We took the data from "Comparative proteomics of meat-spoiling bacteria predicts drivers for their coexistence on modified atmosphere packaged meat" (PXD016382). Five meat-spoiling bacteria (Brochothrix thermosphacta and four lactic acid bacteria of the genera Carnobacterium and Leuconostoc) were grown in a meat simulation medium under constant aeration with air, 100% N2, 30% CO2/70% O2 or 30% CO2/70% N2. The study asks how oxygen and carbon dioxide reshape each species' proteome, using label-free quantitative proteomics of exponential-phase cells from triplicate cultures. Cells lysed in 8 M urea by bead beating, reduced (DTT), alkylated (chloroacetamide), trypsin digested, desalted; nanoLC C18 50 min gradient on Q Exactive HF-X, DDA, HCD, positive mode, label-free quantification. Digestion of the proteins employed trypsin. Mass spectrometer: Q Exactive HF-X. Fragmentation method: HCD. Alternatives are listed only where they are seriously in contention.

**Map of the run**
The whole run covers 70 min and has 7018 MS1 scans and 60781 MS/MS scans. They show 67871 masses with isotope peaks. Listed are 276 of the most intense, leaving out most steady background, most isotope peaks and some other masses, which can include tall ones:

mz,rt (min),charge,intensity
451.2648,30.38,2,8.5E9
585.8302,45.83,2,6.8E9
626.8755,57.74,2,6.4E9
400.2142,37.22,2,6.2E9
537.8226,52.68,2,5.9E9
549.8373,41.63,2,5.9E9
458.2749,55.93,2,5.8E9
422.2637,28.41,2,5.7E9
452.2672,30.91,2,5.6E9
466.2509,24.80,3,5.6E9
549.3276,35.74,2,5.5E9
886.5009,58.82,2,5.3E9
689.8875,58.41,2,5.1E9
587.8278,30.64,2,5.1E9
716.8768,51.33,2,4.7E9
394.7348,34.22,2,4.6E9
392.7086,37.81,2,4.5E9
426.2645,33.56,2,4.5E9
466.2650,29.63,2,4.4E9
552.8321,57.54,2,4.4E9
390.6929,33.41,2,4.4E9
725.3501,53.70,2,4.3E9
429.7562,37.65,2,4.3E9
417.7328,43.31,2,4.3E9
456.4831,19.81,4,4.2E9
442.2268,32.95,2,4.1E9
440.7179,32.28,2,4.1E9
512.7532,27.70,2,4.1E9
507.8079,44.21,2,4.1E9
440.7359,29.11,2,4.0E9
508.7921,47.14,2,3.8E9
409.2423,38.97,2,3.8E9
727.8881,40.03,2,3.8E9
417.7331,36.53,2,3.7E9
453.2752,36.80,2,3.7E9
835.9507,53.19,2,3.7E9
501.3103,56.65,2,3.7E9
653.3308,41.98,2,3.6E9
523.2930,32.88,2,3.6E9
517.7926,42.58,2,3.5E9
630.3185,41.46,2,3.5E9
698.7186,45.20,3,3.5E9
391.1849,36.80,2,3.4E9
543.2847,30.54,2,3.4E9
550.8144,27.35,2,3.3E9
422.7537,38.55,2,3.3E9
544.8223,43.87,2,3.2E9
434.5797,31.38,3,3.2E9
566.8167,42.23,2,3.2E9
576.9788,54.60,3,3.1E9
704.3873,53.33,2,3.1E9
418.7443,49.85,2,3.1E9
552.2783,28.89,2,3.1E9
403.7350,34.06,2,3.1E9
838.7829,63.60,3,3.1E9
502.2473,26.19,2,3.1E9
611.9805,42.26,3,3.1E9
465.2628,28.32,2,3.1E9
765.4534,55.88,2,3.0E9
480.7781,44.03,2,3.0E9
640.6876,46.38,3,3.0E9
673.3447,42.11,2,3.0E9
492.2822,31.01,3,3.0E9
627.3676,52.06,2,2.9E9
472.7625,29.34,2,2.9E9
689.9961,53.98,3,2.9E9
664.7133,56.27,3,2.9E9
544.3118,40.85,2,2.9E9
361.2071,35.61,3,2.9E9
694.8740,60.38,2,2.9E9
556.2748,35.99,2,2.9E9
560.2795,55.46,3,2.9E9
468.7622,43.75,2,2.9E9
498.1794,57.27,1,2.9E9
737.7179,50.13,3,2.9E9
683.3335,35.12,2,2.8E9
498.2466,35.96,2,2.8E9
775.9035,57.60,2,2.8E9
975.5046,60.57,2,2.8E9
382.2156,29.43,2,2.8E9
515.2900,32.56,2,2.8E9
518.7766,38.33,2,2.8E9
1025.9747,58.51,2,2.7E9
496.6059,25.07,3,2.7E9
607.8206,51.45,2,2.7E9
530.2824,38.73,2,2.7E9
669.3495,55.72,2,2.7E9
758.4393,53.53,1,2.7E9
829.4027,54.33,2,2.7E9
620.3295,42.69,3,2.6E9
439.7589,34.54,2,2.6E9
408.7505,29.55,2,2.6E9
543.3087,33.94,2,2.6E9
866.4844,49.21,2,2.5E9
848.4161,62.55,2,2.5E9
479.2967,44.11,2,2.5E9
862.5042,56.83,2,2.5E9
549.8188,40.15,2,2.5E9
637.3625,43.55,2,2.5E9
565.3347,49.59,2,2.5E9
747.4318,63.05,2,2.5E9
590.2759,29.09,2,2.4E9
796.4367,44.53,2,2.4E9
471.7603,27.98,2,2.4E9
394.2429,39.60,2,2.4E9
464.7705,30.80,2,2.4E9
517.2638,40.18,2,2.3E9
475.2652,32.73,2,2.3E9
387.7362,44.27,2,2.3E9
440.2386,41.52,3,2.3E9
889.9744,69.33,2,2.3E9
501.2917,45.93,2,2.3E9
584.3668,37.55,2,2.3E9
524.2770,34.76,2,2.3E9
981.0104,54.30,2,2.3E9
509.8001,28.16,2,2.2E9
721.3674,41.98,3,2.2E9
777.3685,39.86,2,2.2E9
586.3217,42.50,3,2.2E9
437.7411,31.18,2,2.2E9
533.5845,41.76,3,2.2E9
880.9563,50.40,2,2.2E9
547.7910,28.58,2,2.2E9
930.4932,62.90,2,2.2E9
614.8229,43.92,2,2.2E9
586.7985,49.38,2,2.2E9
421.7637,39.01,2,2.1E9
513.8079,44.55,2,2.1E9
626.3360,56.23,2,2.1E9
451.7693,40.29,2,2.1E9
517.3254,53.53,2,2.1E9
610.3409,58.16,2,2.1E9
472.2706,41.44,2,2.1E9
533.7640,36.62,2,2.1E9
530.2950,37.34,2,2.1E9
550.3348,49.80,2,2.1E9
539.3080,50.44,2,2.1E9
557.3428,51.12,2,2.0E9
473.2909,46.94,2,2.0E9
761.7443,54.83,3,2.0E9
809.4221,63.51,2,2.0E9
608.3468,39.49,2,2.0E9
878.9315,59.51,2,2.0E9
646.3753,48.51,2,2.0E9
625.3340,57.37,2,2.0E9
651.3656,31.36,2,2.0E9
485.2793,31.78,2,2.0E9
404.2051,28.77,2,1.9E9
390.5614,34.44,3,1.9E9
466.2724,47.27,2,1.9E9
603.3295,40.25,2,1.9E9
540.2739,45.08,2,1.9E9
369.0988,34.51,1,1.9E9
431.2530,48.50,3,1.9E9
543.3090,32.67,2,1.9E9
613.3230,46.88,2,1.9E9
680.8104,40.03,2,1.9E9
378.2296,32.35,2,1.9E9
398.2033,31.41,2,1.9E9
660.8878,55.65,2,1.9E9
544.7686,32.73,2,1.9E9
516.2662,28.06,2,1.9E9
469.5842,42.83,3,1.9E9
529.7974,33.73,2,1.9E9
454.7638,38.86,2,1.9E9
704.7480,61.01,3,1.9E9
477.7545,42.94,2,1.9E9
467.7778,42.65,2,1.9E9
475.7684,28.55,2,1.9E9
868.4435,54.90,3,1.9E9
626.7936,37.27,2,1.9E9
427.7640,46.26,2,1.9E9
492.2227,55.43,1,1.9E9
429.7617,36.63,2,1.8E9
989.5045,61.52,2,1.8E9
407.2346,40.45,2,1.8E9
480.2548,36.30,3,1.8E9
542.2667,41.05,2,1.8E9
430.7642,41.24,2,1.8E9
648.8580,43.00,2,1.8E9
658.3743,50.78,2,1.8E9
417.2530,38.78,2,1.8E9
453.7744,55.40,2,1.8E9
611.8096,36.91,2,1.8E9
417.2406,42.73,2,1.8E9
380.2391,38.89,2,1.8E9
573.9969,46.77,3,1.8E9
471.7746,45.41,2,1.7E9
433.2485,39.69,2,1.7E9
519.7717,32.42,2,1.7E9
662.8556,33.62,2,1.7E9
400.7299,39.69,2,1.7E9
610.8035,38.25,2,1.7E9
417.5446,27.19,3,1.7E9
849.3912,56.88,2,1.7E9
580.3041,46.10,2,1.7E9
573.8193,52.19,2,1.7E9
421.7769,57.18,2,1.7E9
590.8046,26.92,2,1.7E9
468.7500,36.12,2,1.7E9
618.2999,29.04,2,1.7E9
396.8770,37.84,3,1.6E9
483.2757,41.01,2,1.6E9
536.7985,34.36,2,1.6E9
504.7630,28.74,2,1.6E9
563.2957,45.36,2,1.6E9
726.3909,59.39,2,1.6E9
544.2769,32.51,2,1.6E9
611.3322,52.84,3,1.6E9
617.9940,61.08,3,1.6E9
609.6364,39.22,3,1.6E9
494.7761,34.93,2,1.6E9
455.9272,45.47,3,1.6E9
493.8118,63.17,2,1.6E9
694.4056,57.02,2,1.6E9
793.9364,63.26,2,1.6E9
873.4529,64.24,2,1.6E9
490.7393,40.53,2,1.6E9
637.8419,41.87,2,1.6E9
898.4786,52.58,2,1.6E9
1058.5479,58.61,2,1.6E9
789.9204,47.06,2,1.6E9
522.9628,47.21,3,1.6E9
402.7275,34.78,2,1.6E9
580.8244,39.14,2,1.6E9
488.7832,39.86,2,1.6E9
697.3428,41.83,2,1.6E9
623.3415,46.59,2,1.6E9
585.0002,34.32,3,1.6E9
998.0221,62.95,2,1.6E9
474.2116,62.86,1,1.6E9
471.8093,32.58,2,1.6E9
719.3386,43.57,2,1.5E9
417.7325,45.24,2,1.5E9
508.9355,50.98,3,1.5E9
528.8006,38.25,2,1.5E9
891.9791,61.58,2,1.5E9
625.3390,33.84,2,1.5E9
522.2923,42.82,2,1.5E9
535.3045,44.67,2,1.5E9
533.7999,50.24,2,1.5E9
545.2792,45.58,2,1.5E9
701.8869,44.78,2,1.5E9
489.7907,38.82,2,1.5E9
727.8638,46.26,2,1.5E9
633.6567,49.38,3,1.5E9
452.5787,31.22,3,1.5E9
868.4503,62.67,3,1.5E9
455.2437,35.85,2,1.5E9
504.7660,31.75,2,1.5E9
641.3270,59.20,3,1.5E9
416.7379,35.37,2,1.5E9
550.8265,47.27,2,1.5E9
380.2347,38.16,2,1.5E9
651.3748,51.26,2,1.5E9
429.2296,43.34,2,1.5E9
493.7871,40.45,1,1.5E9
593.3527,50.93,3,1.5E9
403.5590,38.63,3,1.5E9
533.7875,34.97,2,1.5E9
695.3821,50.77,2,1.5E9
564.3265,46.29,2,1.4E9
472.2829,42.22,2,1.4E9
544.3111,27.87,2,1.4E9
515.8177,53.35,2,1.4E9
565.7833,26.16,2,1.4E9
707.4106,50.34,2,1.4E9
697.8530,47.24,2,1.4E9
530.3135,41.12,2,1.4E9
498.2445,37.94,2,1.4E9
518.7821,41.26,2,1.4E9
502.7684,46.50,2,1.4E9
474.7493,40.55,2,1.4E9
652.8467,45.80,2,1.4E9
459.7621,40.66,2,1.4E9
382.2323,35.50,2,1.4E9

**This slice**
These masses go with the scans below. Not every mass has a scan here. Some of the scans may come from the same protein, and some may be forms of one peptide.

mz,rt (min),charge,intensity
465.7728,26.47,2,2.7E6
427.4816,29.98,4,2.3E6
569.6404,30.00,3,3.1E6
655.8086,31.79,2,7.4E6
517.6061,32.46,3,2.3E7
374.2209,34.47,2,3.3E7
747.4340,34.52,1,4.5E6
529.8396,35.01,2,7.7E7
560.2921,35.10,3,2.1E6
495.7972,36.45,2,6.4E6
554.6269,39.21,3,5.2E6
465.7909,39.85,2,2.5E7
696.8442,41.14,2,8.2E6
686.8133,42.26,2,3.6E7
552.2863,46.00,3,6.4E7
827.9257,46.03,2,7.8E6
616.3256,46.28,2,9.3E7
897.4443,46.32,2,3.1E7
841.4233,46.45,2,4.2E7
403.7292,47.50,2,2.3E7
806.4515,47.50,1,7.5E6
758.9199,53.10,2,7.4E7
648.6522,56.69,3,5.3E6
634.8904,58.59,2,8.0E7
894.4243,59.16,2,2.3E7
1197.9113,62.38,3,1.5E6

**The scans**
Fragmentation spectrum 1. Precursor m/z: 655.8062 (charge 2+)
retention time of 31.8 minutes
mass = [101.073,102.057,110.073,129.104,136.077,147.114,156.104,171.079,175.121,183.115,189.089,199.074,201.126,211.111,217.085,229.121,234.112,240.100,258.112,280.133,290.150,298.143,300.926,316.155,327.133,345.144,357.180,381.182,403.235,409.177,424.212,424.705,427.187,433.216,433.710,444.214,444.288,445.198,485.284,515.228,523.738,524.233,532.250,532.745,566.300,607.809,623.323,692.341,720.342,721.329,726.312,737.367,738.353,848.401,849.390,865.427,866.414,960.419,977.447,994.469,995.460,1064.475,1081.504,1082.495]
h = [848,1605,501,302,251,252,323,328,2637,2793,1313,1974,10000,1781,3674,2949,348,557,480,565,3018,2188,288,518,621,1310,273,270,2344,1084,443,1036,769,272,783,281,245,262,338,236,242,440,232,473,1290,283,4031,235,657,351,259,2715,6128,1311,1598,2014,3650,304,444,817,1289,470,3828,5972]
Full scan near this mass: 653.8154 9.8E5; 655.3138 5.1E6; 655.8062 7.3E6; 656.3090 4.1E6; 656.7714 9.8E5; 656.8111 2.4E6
Likeliest peptide: EVSEQN(+0.98)GYIDR (99%)
From: Septation ring formation regulator EzrA (ezrA, A0ABS7V274)
Fragment matches: 175.121 y1+; 290.150 y2+; 403.235 y3+; 566.300 y4+; 623.323 y5+; 738.353 y6+; 866.414 y7+; 433.710 y7++; 995.460 y8+; 1082.495 y9+; 229.121 b2+; 316.155 b3+; 445.198 b4+; 720.342 y6-H2O+; 721.329 y6-NH3+; 848.401 y7-H2O+; 849.390 y7-NH3+; 424.705 y7-H2O++; 977.447 y8-H2O+; 1064.475 y9-H2O+; 532.745 y9-H2O++; 211.111 b2-H2O+; 298.143 b3-H2O+; 427.187 b4-H2O+; 102.057 a1+; 201.126 a2+; 189.089 internal SE-CO; 199.074 internal SE-H2O; 217.085 internal SE; 240.100 internal EQ-H2O; 258.112 internal EQ; 327.133 internal SEQ-H2O; 345.144 internal SEQ; 444.214 internal VSEQ; 101.073 Q immonium; 136.077 Y immonium

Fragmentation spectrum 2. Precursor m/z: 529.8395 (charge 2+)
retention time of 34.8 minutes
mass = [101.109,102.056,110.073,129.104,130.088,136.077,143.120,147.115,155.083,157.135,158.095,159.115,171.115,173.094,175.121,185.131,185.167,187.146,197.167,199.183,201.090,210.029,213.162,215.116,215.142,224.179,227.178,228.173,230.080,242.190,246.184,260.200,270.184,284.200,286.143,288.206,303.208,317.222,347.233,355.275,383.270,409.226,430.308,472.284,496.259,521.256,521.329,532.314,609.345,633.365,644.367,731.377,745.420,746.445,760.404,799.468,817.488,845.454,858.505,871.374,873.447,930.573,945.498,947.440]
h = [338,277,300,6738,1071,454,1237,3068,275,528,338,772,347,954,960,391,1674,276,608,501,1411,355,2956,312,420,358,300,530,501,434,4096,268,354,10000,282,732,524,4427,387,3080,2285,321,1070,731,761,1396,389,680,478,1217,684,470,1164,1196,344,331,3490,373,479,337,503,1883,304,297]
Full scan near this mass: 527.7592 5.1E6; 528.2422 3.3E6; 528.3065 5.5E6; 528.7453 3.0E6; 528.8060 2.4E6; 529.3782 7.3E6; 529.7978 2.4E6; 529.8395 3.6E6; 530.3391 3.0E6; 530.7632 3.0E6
Likeliest peptide: KLALTGQSLK (99%)
From: Septation ring formation regulator EzrA (ezrA, A0ABS7V274)
Fragment matches: 147.115 y1+; 260.200 y2+; 347.233 y3+; 532.314 y5+; 633.365 y6+; 746.445 y7+; 817.488 y8+; 930.573 y9+; 242.190 b2+; 129.104 y1-H2O+; 130.088 y1-NH3+; 224.179 b2-H2O+; 101.109 a1+; 521.329 precursor-NH3++

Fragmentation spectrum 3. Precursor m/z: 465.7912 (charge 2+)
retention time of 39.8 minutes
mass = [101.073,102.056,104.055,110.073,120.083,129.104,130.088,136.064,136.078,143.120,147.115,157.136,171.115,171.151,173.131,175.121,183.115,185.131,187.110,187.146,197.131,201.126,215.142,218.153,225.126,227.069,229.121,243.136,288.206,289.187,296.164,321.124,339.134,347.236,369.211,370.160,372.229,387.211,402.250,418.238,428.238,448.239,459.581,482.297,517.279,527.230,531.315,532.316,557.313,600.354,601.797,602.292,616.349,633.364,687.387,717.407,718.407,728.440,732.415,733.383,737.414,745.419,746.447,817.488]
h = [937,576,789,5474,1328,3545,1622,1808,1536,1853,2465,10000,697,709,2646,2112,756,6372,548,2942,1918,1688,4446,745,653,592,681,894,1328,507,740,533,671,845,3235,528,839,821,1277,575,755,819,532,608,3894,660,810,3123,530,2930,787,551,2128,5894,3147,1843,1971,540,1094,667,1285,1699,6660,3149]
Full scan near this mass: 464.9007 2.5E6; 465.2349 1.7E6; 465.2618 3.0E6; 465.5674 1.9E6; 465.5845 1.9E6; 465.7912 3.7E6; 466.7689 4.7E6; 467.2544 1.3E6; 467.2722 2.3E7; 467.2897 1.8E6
Against scan 2, the neutral mass is about 128.10 Da lighter. Shared peaks include scan 2's y1+, y3+, y5+, y6+, y7+ and y8+.
Likeliest peptide: LALTGQSLK (99%)
From: Septation ring formation regulator EzrA (ezrA, A0ABS7V274)
Fragment matches: 147.115 y1+; 347.236 y3+; 532.316 y5+; 633.364 y6+; 746.447 y7+; 817.488 y8+; 185.131 b2+; 129.104 y1-H2O+; 130.088 y1-NH3+; 728.440 y7-H2O+; 157.136 a2+; 101.073 Q immonium
Probably co-isolated: ELAVDNIR, charge 2, m/z 465.26; its peaks: 175.121 y1+; 243.136 b2+; 288.206 y2+; 402.250 y3+; 517.279 y4+; 616.349 y5+; 687.387 y6+

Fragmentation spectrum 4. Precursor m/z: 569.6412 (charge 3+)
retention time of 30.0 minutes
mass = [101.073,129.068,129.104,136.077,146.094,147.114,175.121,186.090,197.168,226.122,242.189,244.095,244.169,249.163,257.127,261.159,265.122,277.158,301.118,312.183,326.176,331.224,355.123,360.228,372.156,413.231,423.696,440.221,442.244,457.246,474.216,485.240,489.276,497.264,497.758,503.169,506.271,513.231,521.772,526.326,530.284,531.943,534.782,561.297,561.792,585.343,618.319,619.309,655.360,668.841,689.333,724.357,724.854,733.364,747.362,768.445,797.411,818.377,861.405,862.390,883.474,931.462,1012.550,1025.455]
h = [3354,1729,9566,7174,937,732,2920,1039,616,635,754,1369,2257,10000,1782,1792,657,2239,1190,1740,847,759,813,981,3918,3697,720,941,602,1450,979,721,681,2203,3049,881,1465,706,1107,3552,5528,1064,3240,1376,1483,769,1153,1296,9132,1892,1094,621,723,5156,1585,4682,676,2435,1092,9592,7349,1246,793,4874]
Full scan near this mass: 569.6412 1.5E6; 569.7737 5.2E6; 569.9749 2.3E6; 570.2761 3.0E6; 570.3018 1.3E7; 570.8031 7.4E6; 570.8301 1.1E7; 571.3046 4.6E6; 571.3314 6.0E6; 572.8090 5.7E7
Likeliest peptide: LKEVSEQNGYIDRR (90%)
From: Septation ring formation regulator EzrA (ezrA, A0ABS7V274)
Fragment matches: 175.121 y1+; 331.224 y2+; 619.309 y10++; 668.841 y11++; 733.364 y12++; 797.411 y13++; 531.943 y13+++; 242.189 b2+; 724.357 y12-H2O++; 724.854 y12-NH3++; 101.073 Q immonium; 136.077 Y immonium
Probably co-isolated: AGQDIELTHR, charge 2, m/z 570.30; its peaks: 129.068 b2+; 257.127 b3+; 312.183 y2+; 372.156 b4+; 413.231 y3+; 485.240 b5+; 655.360 y5+; 768.445 y6+; 883.474 y7+

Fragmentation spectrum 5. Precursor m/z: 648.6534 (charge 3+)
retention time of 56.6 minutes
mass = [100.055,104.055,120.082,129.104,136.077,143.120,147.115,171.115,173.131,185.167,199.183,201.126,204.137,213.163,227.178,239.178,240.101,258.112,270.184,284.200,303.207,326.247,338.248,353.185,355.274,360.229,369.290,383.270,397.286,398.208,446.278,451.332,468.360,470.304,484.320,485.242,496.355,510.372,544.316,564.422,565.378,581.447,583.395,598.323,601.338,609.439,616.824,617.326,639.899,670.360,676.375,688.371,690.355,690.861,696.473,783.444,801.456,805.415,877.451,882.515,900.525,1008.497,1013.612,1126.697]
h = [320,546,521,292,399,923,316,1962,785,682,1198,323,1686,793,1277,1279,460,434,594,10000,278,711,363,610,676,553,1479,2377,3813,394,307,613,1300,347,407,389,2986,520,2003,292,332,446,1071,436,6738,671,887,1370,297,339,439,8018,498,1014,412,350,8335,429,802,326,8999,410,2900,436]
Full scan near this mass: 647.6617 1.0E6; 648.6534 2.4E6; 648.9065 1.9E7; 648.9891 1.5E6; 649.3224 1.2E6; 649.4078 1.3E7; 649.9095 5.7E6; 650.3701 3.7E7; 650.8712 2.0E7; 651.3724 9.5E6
Likeliest peptide: RIDTLYDMMETEVTAR (90%)
From: Septation ring formation regulator EzrA (ezrA, A0ABS7V274)
Fragment matches: 446.278 y4+; 676.375 y6+; 805.415 y7+; 877.451 b7+; 1008.497 b8+; 104.055 M immonium; 136.077 Y immonium
Probably co-isolated: GLLIVLSGPSGVGK, charge 2, m/z 648.91; its peaks: 147.115 y1+; 171.115 b2+; 204.137 y2+; 284.200 b3+; 303.207 y3+; 360.229 y4+; 397.286 b4+; 496.355 b5+; 544.316 y6+; 601.338 y7+; 609.439 b6+; 688.371 y8+; 696.473 b7+; 801.456 y9+; 900.525 y10+; 1013.612 y11+; 1126.697 y12+

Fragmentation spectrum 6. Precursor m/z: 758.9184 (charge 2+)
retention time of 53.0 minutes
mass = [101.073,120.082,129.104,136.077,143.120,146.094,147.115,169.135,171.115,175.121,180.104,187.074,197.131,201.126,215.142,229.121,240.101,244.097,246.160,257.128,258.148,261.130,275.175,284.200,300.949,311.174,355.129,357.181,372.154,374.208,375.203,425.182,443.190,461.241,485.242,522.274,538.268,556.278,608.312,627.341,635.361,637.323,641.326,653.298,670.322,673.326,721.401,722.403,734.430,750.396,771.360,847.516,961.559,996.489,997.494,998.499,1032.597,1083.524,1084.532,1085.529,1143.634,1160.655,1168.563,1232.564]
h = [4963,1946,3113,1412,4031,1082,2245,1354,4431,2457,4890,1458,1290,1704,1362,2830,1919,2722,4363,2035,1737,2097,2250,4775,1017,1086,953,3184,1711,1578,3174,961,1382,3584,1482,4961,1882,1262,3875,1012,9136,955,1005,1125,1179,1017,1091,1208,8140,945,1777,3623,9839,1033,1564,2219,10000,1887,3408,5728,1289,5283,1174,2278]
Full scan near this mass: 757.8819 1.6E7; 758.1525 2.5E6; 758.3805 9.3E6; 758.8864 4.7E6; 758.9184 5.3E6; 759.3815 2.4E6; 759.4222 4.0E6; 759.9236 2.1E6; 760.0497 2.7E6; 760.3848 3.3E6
Likeliest peptide: IDQQANLVLFEAR (99%)
From: Septation ring formation regulator EzrA (ezrA, A0ABS7V274)
Fragment matches: 175.121 y1+; 246.160 y2+; 375.203 y3+; 522.274 y4+; 635.361 y5+; 734.430 y6+; 847.516 y7+; 961.559 y8+; 1032.597 y9+; 1160.655 y10+; 229.121 b2+; 357.181 b3+; 485.242 b4+; 556.278 b5+; 670.322 b6+; 1143.634 y10-NH3+; 538.268 b5-H2O+; 653.298 b6-NH3+; 201.126 a2+; 244.097 internal DQ; 257.128 internal QQ; 372.154 internal DQQ; 101.073 Q immonium; 120.082 F immonium
Probably co-isolated: GILMSGSM(+15.99)IFGEQK, charge 2, m/z 757.38; its peaks: 147.115 y1+; 171.115 b2+; 275.175 y2+; 284.200 b3+; 461.241 y4+; 608.312 y5+; 721.401 y6+

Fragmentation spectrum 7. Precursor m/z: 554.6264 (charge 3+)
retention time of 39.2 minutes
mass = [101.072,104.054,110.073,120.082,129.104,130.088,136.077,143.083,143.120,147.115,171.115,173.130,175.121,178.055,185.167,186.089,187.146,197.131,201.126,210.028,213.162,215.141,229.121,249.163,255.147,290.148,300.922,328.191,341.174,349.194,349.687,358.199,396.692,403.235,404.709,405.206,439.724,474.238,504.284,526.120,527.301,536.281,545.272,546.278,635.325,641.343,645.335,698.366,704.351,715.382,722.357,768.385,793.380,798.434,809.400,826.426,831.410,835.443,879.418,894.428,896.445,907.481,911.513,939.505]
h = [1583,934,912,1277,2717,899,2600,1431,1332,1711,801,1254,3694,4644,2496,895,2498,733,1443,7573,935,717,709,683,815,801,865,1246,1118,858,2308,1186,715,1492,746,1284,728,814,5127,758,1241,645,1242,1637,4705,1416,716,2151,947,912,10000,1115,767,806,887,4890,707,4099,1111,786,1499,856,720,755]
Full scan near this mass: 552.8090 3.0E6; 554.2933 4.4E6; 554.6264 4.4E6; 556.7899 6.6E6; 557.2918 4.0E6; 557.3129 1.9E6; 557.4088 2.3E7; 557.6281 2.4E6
Likeliest peptide: LREQNGQLSMTLDR as its M+1 isotope (99%)
From: Septation ring formation regulator EzrA (ezrA, A0ABS7V274)
Fragment matches: 175.121 y1+; 290.148 y2+; 403.235 y3+; 504.284 y4+; 635.325 y5+; 722.357 y6+; 835.443 y7+; 527.301 b4+; 641.343 b5+; 698.366 b6+; 349.687 b6++; 826.426 b7+; 939.505 b8+; 704.351 y6-H2O+; 255.147 b4-H2O++; 341.174 b6-NH3++; 809.400 b7-NH3+; 404.709 b7-H2O++; 405.206 b7-NH3++; 798.434 a7+; 911.513 a8+; 173.130 internal LS-CO; 186.089 internal GQ; 187.146 internal TL-CO; 197.131 internal TL-H2O; 201.126 internal LS; 215.141 internal TL; 229.121 internal LD; 101.072 Q immonium; 104.054 M immonium

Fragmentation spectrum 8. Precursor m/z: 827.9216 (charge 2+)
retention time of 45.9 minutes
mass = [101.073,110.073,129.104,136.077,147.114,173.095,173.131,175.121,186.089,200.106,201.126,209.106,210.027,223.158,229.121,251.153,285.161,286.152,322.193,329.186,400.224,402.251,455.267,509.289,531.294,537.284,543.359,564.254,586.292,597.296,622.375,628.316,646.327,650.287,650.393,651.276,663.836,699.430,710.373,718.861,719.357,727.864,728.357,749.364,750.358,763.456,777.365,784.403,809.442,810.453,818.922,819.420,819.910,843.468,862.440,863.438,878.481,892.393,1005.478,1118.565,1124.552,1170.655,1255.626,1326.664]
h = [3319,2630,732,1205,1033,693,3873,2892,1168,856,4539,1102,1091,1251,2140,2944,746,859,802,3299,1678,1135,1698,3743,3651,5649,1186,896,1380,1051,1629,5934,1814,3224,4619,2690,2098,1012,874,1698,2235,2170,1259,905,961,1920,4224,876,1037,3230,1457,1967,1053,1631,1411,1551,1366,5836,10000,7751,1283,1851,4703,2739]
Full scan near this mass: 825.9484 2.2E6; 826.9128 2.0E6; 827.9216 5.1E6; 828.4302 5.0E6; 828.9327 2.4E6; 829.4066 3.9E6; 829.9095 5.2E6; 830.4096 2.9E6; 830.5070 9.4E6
Likeliest peptide: SLQAHLIDMDEVQR (99%)
From: Septation ring formation regulator EzrA (ezrA, A0ABS7V274)
Fragment matches: 175.121 y1+; 402.251 y3+; 531.294 y4+; 646.327 y5+; 777.365 y6+; 892.393 y7+; 1005.478 y8+; 1118.565 y9+; 1255.626 y10+; 628.316 y10++; 1326.664 y11+; 663.836 y11++; 727.864 y12++; 784.403 y13++; 201.126 b2+; 329.186 b3+; 400.224 b4+; 537.284 b5+; 763.456 b7+; 878.481 b8+; 1124.552 b10+; 286.152 y2-NH3+; 718.861 y12-H2O++; 719.357 y12-NH3++; 173.131 a2+; 509.289 a5+; 818.922 precursor-H2O++; 200.106 internal QA; 209.106 internal AH; 223.158 internal HL-CO; 229.121 internal ID; 251.153 internal HL; 322.193 internal AHL; 101.073 Q immonium; 110.073 H immonium; 819.420 precursor-H2O++ 13C

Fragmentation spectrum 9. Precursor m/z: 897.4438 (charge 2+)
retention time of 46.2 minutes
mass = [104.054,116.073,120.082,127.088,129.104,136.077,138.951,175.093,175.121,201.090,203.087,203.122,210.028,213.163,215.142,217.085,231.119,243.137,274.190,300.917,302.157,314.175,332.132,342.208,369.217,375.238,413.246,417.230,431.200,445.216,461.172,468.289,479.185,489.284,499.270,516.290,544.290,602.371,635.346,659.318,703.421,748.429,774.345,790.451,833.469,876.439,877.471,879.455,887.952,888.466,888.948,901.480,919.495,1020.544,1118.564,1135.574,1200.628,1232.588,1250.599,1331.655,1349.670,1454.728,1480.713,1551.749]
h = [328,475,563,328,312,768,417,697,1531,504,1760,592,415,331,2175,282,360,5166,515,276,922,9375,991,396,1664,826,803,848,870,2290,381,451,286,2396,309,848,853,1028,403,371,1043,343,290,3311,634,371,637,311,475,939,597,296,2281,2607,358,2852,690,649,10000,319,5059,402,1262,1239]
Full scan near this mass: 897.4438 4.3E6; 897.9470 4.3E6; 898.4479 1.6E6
Likeliest peptide: LEAMVDDTESTINTVR (99%)
From: Septation ring formation regulator EzrA (ezrA, A0ABS7V274)
Fragment matches: 175.121 y1+; 274.190 y2+; 375.238 y3+; 489.284 y4+; 602.371 y5+; 703.421 y6+; 790.451 y7+; 919.495 y8+; 1020.544 y9+; 1135.574 y10+; 1250.599 y11+; 1349.670 y12+; 1480.713 y13+; 1551.749 y14+; 243.137 b2+; 314.175 b3+; 445.216 b4+; 544.290 b5+; 659.318 b6+; 774.345 b7+; 901.480 y8-H2O+; 1232.588 y11-H2O+; 1331.655 y12-H2O+; 215.142 a2+; 516.290 a5+; 175.093 internal AM-CO; 201.090 internal EA; 203.087 internal AM; 203.122 internal MV-CO; 217.085 internal DT; 231.119 internal MV; 302.157 internal AMV; 332.132 internal EAM; 431.200 internal EAMV; 461.172 internal MVDD; 104.054 M immonium

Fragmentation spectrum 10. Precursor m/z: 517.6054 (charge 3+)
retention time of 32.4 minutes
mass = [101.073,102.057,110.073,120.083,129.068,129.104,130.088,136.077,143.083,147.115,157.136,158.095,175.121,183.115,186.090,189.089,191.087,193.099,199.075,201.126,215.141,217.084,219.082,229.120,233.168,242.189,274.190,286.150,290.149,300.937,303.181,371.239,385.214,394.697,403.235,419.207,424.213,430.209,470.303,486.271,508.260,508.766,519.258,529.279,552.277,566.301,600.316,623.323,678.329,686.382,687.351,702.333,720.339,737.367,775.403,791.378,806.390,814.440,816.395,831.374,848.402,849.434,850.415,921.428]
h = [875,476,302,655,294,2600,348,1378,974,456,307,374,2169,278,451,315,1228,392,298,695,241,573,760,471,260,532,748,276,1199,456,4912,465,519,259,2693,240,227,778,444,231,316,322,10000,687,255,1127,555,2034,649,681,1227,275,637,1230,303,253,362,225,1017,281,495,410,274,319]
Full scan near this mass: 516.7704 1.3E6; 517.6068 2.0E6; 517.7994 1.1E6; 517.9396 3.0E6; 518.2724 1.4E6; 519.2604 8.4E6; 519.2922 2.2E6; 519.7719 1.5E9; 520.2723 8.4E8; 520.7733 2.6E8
Relative to scan 1, this peptide measures about 240.20 Da heavier. The peaks in common include that scan's y1+, y2+, y3+, y4+ and y5+.
Likeliest peptide: LKEVSEQNGYIDR (99%)
From: Septation ring formation regulator EzrA (ezrA, A0ABS7V274)
Fragment matches: 175.121 y1+; 290.149 y2+; 403.235 y3+; 566.301 y4+; 623.323 y5+; 737.367 y6+; 242.189 b2+; 470.303 b4+; 686.382 b6+; 814.440 b7+; 158.095 y1-NH3+; 720.339 y6-NH3+; 848.402 y7-NH3+; 424.213 y7-H2O++; 101.073 Q immonium; 102.057 E immonium; 136.077 Y immonium

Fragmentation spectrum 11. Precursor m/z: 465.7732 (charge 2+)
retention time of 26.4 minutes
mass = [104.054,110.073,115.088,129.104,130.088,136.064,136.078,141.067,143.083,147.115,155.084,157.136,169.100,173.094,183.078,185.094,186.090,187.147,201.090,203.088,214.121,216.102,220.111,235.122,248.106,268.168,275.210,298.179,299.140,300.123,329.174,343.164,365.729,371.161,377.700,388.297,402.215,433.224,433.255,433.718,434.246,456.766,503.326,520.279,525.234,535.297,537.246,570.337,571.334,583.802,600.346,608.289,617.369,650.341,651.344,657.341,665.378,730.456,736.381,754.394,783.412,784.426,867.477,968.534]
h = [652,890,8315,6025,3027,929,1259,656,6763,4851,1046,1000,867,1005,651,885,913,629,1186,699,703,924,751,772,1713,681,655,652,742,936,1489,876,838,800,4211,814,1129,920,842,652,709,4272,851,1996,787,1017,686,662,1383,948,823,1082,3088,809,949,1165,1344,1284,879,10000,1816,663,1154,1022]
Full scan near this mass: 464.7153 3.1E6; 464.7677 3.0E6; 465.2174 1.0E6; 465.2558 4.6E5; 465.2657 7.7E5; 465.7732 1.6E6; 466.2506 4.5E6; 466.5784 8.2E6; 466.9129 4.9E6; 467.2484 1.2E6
Likeliest peptide: EAINDLKK (99%)
From: Septation ring formation regulator EzrA (ezrA, A0ABS7V274)
Fragment matches: 147.115 y1+; 275.210 y2+; 388.297 y3+; 503.326 y4+; 617.369 y5+; 730.456 y6+; 365.729 y6++; 201.090 b2+; 784.426 b7+; 129.104 y1-H2O+; 130.088 y1-NH3+; 600.346 y5-NH3+; 183.078 b2-H2O+; 525.234 b5-H2O+; 173.094 a2+; 456.766 precursor-H2O++; 343.164 internal IND
Probably co-isolated: AAANTTLPHSSGAAK, charge 3, m/z 466.25; its peaks: 143.083 b2+; 214.121 b3+; 520.279 y6+; 657.341 y7+; 754.394 y8+; 867.477 y9+; 968.534 y10+

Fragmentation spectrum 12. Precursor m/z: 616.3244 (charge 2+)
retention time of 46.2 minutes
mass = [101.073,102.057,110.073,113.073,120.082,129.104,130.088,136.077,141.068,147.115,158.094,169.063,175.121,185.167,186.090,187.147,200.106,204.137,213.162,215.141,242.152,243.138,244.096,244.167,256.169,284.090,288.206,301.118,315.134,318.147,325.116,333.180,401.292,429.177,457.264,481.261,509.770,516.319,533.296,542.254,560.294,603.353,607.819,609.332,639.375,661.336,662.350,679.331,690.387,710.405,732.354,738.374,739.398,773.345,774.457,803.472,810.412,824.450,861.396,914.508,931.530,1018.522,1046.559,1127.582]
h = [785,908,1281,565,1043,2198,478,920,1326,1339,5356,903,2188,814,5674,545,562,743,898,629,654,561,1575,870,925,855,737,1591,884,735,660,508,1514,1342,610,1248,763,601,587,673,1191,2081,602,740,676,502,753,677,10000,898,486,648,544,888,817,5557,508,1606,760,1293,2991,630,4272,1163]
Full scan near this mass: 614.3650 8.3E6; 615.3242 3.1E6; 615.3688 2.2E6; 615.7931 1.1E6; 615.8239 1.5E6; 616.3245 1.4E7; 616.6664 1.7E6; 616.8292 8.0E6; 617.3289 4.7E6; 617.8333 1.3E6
Likeliest peptide: NADQLSSDLLR (99%)
From: Septation ring formation regulator EzrA (ezrA, A0ABS7V274)
Fragment matches: 175.121 y1+; 288.206 y2+; 401.292 y3+; 516.319 y4+; 603.353 y5+; 690.387 y6+; 803.472 y7+; 931.530 y8+; 1046.559 y9+; 186.090 b2+; 301.118 b3+; 429.177 b4+; 914.508 y8-NH3+; 457.264 y8-H2O++; 169.063 b2-NH3+; 284.090 b3-NH3+; 158.094 a2+; 242.152 internal QL; 244.096 internal DQ; 315.134 internal ADQ; 101.073 Q immonium

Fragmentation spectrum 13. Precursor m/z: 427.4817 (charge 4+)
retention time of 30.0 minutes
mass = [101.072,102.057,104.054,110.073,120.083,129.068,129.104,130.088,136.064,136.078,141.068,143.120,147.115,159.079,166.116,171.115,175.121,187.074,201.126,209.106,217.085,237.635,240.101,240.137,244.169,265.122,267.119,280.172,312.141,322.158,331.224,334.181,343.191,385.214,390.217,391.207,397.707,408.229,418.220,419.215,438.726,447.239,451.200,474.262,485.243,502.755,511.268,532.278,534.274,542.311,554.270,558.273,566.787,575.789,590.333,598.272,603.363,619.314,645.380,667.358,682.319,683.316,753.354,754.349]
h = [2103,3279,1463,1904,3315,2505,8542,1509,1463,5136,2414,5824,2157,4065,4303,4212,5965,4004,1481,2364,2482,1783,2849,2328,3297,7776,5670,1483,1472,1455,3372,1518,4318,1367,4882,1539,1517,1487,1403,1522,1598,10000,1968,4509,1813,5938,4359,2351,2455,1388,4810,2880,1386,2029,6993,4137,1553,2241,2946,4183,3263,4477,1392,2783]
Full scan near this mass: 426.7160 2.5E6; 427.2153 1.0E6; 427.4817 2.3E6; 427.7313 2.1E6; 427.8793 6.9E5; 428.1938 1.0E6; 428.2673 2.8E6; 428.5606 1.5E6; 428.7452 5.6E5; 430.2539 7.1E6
Likeliest peptide: LKEVSEQNGYIDRR (99%)
From: Septation ring formation regulator EzrA (ezrA, A0ABS7V274)
Fragment matches: 175.121 y1+; 331.224 y2+; 166.116 y2++; 280.172 y4++; 390.217 y6++; 447.239 y7++; 511.268 y8++; 575.789 y9++; 542.311 y4-NH3+; 438.726 y7-NH3++; 502.755 y8-NH3++; 566.787 y9-H2O++; 334.181 internal GYI; 101.072 Q immonium; 102.057 E immonium; 136.078 Y immonium

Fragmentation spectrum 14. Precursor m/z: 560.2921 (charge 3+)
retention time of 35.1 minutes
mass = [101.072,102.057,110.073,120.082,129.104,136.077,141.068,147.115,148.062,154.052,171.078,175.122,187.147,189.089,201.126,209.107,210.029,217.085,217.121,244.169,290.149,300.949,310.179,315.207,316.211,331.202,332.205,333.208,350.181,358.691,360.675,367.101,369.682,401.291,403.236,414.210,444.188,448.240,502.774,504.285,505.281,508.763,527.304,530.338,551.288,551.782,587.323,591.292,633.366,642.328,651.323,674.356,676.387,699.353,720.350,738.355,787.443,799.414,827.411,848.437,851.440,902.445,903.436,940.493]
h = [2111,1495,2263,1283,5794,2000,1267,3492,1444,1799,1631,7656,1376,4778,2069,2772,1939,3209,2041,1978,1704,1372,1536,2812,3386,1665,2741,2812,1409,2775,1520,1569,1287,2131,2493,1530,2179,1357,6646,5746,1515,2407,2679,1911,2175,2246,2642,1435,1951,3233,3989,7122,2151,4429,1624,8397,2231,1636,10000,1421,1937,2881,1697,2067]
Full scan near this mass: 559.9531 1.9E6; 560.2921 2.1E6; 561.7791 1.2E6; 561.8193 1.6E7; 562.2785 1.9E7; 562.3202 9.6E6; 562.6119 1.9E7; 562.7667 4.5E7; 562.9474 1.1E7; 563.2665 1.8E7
Likeliest peptide: LREQN(+0.98)GQLSM(+15.99)TLDR as its M+1 isotope (90%)
From: Septation ring formation regulator EzrA (ezrA, A0ABS7V274)
Fragment matches: 175.122 y1+; 290.149 y2+; 403.236 y3+; 504.285 y4+; 651.323 y5+; 738.355 y6+; 369.682 y6++; 851.440 y7+; 527.304 b4+; 642.328 b5+; 699.353 b6+; 350.181 b6++; 827.411 b7+; 414.210 b7++; 940.493 b8+; 587.323 y5-CH4SO+; 674.356 y6-CH4SO+; 720.350 y6-H2O+; 360.675 y6-H2O++; 787.443 y7-CH4SO+; 799.414 a7+; 101.072 Q immonium; 102.057 E immonium

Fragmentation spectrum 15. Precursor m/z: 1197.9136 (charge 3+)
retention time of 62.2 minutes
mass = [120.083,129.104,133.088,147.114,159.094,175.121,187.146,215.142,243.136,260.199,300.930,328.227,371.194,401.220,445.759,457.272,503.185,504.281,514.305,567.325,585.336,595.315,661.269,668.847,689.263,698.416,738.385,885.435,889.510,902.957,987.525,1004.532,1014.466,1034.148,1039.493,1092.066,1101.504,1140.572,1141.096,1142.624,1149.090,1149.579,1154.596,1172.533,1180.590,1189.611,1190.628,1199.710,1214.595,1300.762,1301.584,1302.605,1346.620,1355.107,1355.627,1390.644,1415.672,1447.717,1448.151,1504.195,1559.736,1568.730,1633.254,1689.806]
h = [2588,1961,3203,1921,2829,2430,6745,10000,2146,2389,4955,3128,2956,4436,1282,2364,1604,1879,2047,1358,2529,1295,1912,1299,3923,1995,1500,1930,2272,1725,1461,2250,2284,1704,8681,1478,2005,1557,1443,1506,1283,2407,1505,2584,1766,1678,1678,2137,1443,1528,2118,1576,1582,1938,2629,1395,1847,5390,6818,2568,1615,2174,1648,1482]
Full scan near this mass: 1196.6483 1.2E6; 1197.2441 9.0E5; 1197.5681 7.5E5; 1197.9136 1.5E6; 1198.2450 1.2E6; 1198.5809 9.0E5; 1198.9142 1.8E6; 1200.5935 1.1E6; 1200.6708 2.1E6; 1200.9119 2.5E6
Likeliest peptide: TLLEQINATEEQVNHNDDLLEASEM(+15.99)SFSELR (90%)
From: Septation ring formation regulator EzrA (ezrA, A0ABS7V274)
Fragment matches: 175.121 y1+; 504.281 y4+; 738.385 y6+; 885.435 y7+; 1014.466 y8+; 1101.504 y9+; 1172.533 y10+; 1301.584 y11+; 1355.107 y23++; 1390.644 y24++; 1504.195 y26++; 215.142 b2+; 328.227 b3+; 457.272 b4+; 585.336 b5+; 698.416 b6+; 1346.620 y23-NH3++; 1559.736 y27-NH3++; 567.325 b5-H2O+; 187.146 a2+; 371.194 internal LEQ; 120.083 F immonium

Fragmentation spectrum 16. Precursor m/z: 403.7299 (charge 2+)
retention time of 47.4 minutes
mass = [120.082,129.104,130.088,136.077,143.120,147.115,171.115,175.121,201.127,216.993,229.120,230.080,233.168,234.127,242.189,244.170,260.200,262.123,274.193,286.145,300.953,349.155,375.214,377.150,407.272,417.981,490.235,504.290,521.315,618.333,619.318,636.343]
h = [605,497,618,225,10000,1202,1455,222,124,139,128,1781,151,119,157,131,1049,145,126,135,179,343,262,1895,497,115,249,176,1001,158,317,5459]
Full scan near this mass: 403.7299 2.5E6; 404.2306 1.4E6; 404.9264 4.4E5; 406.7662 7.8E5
Likeliest peptide: GLDNFLK (99%)
From: Septation ring formation regulator EzrA (ezrA, A0ABS7V274)
Fragment matches: 147.115 y1+; 260.200 y2+; 407.272 y3+; 521.315 y4+; 636.343 y5+; 375.214 y6++; 171.115 b2+; 286.145 b3+; 129.104 y1-H2O+; 130.088 y1-NH3+; 242.189 y2-H2O+; 504.290 y4-NH3+; 618.333 y5-H2O+; 619.318 y5-NH3+; 143.120 a2+; 201.127 internal LD-CO; 229.120 internal LD; 230.080 internal DN; 234.127 internal NF-CO; 262.123 internal NF; 377.150 internal DNF; 490.235 internal LDNF; 120.082 F immonium

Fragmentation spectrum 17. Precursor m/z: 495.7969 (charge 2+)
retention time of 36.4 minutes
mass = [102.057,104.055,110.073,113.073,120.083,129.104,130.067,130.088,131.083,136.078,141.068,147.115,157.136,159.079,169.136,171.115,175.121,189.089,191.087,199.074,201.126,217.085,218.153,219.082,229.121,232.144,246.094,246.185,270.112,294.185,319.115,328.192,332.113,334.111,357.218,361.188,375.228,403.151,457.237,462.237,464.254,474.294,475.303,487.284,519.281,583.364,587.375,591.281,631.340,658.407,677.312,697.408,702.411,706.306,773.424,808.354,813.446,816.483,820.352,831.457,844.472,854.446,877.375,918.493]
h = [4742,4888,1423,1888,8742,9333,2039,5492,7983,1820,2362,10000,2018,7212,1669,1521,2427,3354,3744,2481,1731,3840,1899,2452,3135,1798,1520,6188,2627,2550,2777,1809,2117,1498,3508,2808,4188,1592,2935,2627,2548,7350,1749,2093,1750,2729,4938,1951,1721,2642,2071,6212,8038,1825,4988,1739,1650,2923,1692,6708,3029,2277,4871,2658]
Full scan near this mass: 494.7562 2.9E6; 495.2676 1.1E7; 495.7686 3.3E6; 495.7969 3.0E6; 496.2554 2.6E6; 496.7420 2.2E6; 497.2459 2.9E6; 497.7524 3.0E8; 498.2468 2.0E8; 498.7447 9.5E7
Likeliest peptide: RLLAENFK (90%)
From: Septation ring formation regulator EzrA (ezrA, A0ABS7V274)
Fragment matches: 147.115 y1+; 294.185 y2+; 583.364 b5+; 697.408 b6+; 844.472 b7+; 129.104 y1-H2O+; 130.088 y1-NH3+; 591.281 y5-NH3+; 816.483 a7+; 487.284 precursor-NH3++; 102.057 E immonium; 120.083 F immonium
Probably co-isolated: ASEDIVEVK, charge 2, m/z 495.27; its peaks: 159.079 b2+; 246.185 y2+; 375.228 y3+; 403.151 b4+; 702.411 y6+; 831.457 y7+; 918.493 y8+

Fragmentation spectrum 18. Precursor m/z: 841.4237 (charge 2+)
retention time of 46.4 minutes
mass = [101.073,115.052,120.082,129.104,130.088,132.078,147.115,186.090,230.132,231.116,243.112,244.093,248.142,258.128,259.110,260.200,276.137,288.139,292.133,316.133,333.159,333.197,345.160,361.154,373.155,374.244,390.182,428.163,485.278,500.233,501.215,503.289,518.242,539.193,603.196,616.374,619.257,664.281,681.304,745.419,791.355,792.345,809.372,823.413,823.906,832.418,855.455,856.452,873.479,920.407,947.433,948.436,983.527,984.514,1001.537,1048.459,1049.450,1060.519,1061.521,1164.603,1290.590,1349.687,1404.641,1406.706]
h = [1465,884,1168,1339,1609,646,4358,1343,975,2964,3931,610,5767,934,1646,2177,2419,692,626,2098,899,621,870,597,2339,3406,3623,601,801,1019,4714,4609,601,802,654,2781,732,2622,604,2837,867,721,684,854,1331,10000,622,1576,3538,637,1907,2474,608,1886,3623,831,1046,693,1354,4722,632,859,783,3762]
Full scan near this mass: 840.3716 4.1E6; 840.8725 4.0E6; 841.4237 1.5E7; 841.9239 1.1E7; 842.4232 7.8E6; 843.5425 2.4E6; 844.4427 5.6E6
Likeliest peptide: QFGGQYQQEIENIK (99%)
From: Septation ring formation regulator EzrA (ezrA, A0ABS7V274)
Fragment matches: 147.115 y1+; 260.200 y2+; 374.244 y3+; 503.289 y4+; 616.374 y5+; 745.419 y6+; 873.479 y7+; 1001.537 y8+; 1164.603 y9+; 1349.687 y11+; 1406.706 y12+; 276.137 b2+; 333.159 b3+; 390.182 b4+; 518.242 b5+; 681.304 b6+; 809.372 b7+; 129.104 y1-H2O+; 130.088 y1-NH3+; 485.278 y4-H2O+; 856.452 y7-NH3+; 983.527 y8-H2O+; 984.514 y8-NH3+; 258.128 b2-H2O+; 259.110 b2-NH3+; 316.133 b3-NH3+; 373.155 b4-NH3+; 500.233 b5-H2O+; 501.215 b5-NH3+; 664.281 b6-NH3+; 791.355 b7-H2O+; 792.345 b7-NH3+; 920.407 b8-NH3+; 1048.459 b9-H2O+; 1049.450 b9-NH3+; 1290.590 b11-H2O+; 1404.641 b12-H2O+; 101.073 a1+; 248.142 a2+; 832.418 precursor-H2O++; 115.052 internal GG; 186.090 internal GQ; 243.112 internal GGQ; 244.093 internal EN; 292.133 internal QY; 120.082 F immonium

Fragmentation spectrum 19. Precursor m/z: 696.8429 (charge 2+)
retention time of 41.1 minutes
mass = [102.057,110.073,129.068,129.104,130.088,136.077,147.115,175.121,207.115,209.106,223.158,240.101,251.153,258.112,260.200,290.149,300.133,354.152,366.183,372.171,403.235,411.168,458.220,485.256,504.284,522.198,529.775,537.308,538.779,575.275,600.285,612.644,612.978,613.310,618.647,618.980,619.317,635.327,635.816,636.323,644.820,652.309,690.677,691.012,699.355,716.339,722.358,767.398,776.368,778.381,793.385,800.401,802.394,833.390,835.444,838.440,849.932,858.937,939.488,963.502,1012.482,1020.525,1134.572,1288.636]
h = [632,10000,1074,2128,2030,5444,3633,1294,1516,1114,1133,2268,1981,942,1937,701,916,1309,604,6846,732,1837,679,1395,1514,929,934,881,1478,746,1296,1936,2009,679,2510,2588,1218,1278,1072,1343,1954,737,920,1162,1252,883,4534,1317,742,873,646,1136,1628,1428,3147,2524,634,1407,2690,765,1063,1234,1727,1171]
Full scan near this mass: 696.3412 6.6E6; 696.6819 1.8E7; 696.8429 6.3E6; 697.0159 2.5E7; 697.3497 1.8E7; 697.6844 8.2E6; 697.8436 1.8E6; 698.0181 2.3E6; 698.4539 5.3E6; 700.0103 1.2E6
Likeliest peptide: EQNGQLSMTLDR as its M+1 isotope (99%)
From: Septation ring formation regulator EzrA (ezrA, A0ABS7V274)
Fragment matches: 175.121 y1+; 290.149 y2+; 403.235 y3+; 504.284 y4+; 635.327 y5+; 722.358 y6+; 835.444 y7+; 963.502 y8+; 1020.525 y9+; 1134.572 y10+; 258.112 b2+; 240.101 b2-H2O+; 411.168 b4-H2O+; 652.309 b6-H2O+; 102.057 a1+; 300.133 internal QNG

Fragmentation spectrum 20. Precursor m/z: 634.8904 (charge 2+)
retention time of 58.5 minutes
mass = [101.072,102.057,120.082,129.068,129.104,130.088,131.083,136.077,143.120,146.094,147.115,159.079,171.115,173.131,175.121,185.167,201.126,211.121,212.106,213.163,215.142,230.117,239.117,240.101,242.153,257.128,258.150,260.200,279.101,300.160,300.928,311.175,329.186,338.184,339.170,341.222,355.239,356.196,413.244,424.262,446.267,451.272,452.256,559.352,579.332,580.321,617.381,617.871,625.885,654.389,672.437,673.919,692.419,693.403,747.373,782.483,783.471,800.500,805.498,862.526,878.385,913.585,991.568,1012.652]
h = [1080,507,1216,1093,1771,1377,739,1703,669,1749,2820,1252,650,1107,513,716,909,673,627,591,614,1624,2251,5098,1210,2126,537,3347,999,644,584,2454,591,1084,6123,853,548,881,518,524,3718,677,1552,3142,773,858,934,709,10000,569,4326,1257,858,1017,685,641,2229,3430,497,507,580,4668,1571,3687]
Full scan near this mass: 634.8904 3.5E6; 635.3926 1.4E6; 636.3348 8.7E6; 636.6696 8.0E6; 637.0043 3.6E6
Likeliest peptide: QQVLQLLGELK (99%)
From: Septation ring formation regulator EzrA (ezrA, A0ABS7V274)
Fragment matches: 147.115 y1+; 260.200 y2+; 446.267 y4+; 559.352 y5+; 672.437 y6+; 800.500 y7+; 913.585 y8+; 1012.652 y9+; 257.128 b2+; 356.196 b3+; 129.104 y1-H2O+; 130.088 y1-NH3+; 782.483 y7-H2O+; 783.471 y7-NH3+; 239.117 b2-H2O+; 240.101 b2-NH3+; 338.184 b3-H2O+; 339.170 b3-NH3+; 451.272 b4-H2O+; 452.256 b4-NH3+; 579.332 b5-H2O+; 580.321 b5-NH3+; 692.419 b6-H2O+; 693.403 b6-NH3+; 805.498 b7-H2O+; 862.526 b8-H2O+; 991.568 b9-H2O+; 101.072 a1+; 625.885 precursor-H2O++; 143.120 internal LG-CO; 171.115 internal LG; 185.167 internal VL-CO; 213.163 internal VL; 242.153 internal LQ; 300.160 internal LGE; 341.222 internal QVL; 355.239 internal LQL; 413.244 internal LLGE; 102.057 E immonium

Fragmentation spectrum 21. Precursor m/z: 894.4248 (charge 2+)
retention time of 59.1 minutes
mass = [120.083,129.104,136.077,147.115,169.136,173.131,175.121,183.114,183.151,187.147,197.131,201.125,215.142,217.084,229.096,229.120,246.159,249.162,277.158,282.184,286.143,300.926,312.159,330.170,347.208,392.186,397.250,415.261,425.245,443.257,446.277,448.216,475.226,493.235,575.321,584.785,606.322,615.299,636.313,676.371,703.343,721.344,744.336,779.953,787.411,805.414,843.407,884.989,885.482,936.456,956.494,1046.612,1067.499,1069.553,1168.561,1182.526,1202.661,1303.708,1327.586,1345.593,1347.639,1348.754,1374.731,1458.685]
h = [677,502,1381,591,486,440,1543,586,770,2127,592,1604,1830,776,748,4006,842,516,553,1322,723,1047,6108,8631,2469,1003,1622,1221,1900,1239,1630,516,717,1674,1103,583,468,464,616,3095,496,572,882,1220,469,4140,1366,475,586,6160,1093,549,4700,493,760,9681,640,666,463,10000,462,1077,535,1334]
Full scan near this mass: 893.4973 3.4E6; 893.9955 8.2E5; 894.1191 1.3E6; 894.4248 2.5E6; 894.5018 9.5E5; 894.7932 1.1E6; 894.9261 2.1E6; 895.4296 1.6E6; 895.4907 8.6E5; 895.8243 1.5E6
Compared with scan 5, this peptide measures about 156.10 Da lighter. Recurring here: scan 5's y4+, y6+ and y7+. Shifted by that mass: scan 5's b7+ to 721.344 (b6+ here).
Likeliest peptide: IDTLYDMMETEVTAR (99%)
From: Septation ring formation regulator EzrA (ezrA, A0ABS7V274)
Fragment matches: 175.121 y1+; 246.159 y2+; 347.208 y3+; 446.277 y4+; 575.321 y5+; 676.371 y6+; 805.414 y7+; 936.456 y8+; 1067.499 y9+; 1182.526 y10+; 1345.593 y11+; 1458.685 y12+; 229.120 b2+; 330.170 b3+; 443.257 b4+; 606.322 b5+; 721.344 b6+; 787.411 y7-H2O+; 1327.586 y11-H2O+; 312.159 b3-H2O+; 425.245 b4-H2O+; 703.343 b6-H2O+; 201.125 a2+; 415.261 a4+; 187.147 internal TL-CO; 197.131 internal TL-H2O; 215.142 internal TL; 217.084 internal DT; 249.162 internal LY-CO; 277.158 internal LY; 392.186 internal LYD; 493.235 internal DTLY; 136.077 Y immonium

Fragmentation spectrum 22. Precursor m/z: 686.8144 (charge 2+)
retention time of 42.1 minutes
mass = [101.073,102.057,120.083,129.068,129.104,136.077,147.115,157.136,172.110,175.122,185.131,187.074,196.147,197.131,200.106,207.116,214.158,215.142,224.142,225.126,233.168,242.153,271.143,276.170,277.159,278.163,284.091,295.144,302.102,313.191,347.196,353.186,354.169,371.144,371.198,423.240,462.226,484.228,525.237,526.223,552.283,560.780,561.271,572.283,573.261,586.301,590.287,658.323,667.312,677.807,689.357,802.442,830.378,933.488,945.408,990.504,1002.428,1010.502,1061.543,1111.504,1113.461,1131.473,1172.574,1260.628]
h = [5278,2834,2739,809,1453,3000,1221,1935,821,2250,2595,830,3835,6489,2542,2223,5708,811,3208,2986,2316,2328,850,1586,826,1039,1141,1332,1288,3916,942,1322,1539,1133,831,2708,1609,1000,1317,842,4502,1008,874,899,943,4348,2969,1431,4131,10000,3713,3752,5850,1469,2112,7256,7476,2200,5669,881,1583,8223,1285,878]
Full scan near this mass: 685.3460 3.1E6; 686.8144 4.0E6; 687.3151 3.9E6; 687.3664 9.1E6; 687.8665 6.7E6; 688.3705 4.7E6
Likeliest peptide: QLEGDYDEFTR (99%)
From: Septation ring formation regulator EzrA (ezrA, A0ABS7V274)
Fragment matches: 175.122 y1+; 276.170 y2+; 423.240 y3+; 552.283 y4+; 667.312 y5+; 830.378 y6+; 945.408 y7+; 1002.428 y8+; 1131.473 y9+; 242.153 b2+; 371.198 b3+; 1113.461 y9-H2O+; 224.142 b2-H2O+; 225.126 b2-NH3+; 353.186 b3-H2O+; 354.169 b3-NH3+; 525.237 b5-H2O+; 526.223 b5-NH3+; 101.073 a1+; 214.158 a2+; 677.807 precursor-H2O++; 187.074 internal EG; 284.091 internal EGD-H2O; 302.102 internal EGD; 102.057 E immonium; 120.083 F immonium; 136.077 Y immonium
Probably co-isolated: IAQAGMLVQDAEK, charge 2, m/z 687.36; its peaks: 147.115 y1+; 185.131 b2+; 313.191 b3+; 347.196 y3+; 462.226 y4+; 590.287 y5+; 689.357 y6+; 802.442 y7+; 933.488 y8+; 990.504 y9+; 1061.543 y10+

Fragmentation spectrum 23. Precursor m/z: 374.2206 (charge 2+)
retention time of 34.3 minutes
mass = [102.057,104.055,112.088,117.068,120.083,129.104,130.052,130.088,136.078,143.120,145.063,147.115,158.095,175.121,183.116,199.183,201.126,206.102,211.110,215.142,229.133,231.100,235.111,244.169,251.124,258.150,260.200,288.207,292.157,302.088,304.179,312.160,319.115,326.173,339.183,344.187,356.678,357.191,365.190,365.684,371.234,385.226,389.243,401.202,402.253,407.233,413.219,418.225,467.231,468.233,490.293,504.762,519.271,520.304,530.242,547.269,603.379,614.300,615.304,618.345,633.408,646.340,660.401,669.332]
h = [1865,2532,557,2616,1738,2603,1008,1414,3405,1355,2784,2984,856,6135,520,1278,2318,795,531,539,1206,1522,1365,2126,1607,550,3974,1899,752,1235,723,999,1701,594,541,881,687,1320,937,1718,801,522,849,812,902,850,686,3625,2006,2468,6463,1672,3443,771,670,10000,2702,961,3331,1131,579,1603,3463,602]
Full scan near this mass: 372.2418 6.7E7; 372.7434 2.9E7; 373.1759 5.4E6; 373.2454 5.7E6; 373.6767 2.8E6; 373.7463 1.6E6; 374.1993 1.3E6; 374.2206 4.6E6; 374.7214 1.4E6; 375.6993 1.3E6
Likeliest peptide: SGLTELK (99%)
From: Septation ring formation regulator EzrA (ezrA, A0ABS7V274)
Fragment matches: 147.115 y1+; 260.200 y2+; 389.243 y3+; 490.293 y4+; 603.379 y5+; 660.401 y6+; 145.063 b2+; 258.150 b3+; 129.104 y1-H2O+; 130.088 y1-NH3+; 371.234 y3-H2O+; 117.068 a2+; 326.173 internal LTE-H2O; 344.187 internal LTE; 102.057 E immonium

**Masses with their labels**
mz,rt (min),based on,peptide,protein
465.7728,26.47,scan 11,EAINDLKK,ezrA
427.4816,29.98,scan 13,LKEVSEQNGYIDRR,ezrA
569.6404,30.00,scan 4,LKEVSEQNGYIDRR,ezrA
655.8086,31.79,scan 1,EVSEQN(+0.98)GYIDR,ezrA
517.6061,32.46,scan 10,LKEVSEQNGYIDR,ezrA
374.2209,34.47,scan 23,SGLTELK,ezrA
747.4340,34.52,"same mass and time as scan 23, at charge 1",SGLTELK,ezrA
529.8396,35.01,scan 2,KLALTGQSLK,ezrA
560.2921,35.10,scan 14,LREQN(+0.98)GQLSM(+15.99)TLDR as its M+1 isotope,ezrA
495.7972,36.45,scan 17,RLLAENFK,ezrA
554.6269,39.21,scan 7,LREQNGQLSMTLDR as its M+1 isotope,ezrA
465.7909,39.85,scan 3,LALTGQSLK,ezrA
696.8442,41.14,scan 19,EQNGQLSMTLDR as its M+1 isotope,ezrA
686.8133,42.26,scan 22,QLEGDYDEFTR,ezrA
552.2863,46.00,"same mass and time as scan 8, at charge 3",SLQAHLIDMDEVQR,ezrA
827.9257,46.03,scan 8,SLQAHLIDMDEVQR,ezrA
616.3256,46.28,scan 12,NADQLSSDLLR,ezrA
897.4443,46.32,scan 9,LEAMVDDTESTINTVR,ezrA
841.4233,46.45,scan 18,QFGGQYQQEIENIK,ezrA
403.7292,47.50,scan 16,GLDNFLK,ezrA
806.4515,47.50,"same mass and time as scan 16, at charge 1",GLDNFLK,ezrA
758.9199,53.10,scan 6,IDQQANLVLFEAR,ezrA
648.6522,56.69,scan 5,RIDTLYDMMETEVTAR,ezrA
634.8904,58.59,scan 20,QQVLQLLGELK,ezrA
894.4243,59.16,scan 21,IDTLYDMMETEVTAR,ezrA
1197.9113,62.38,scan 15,TLLEQINATEEQVNHNDDLLEASEM(+15.99)SFSELR,ezrA

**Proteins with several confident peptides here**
- Scans 1, 2, 3, 4, 5, 6, 7, 8, 9, 10, 11, 12, 13, 14, 15, 16, 17, 18, 19, 20, 21, 22 and 23: 21 peptides of Septation ring formation regulator EzrA (ezrA, A0ABS7V274). These scans cover residues 55-64, 84-96, 110-132, 140-147, 155-162, 169-186, 266-305, 311-335, 352-382, 418-431 and 463-476 of its 570 residues.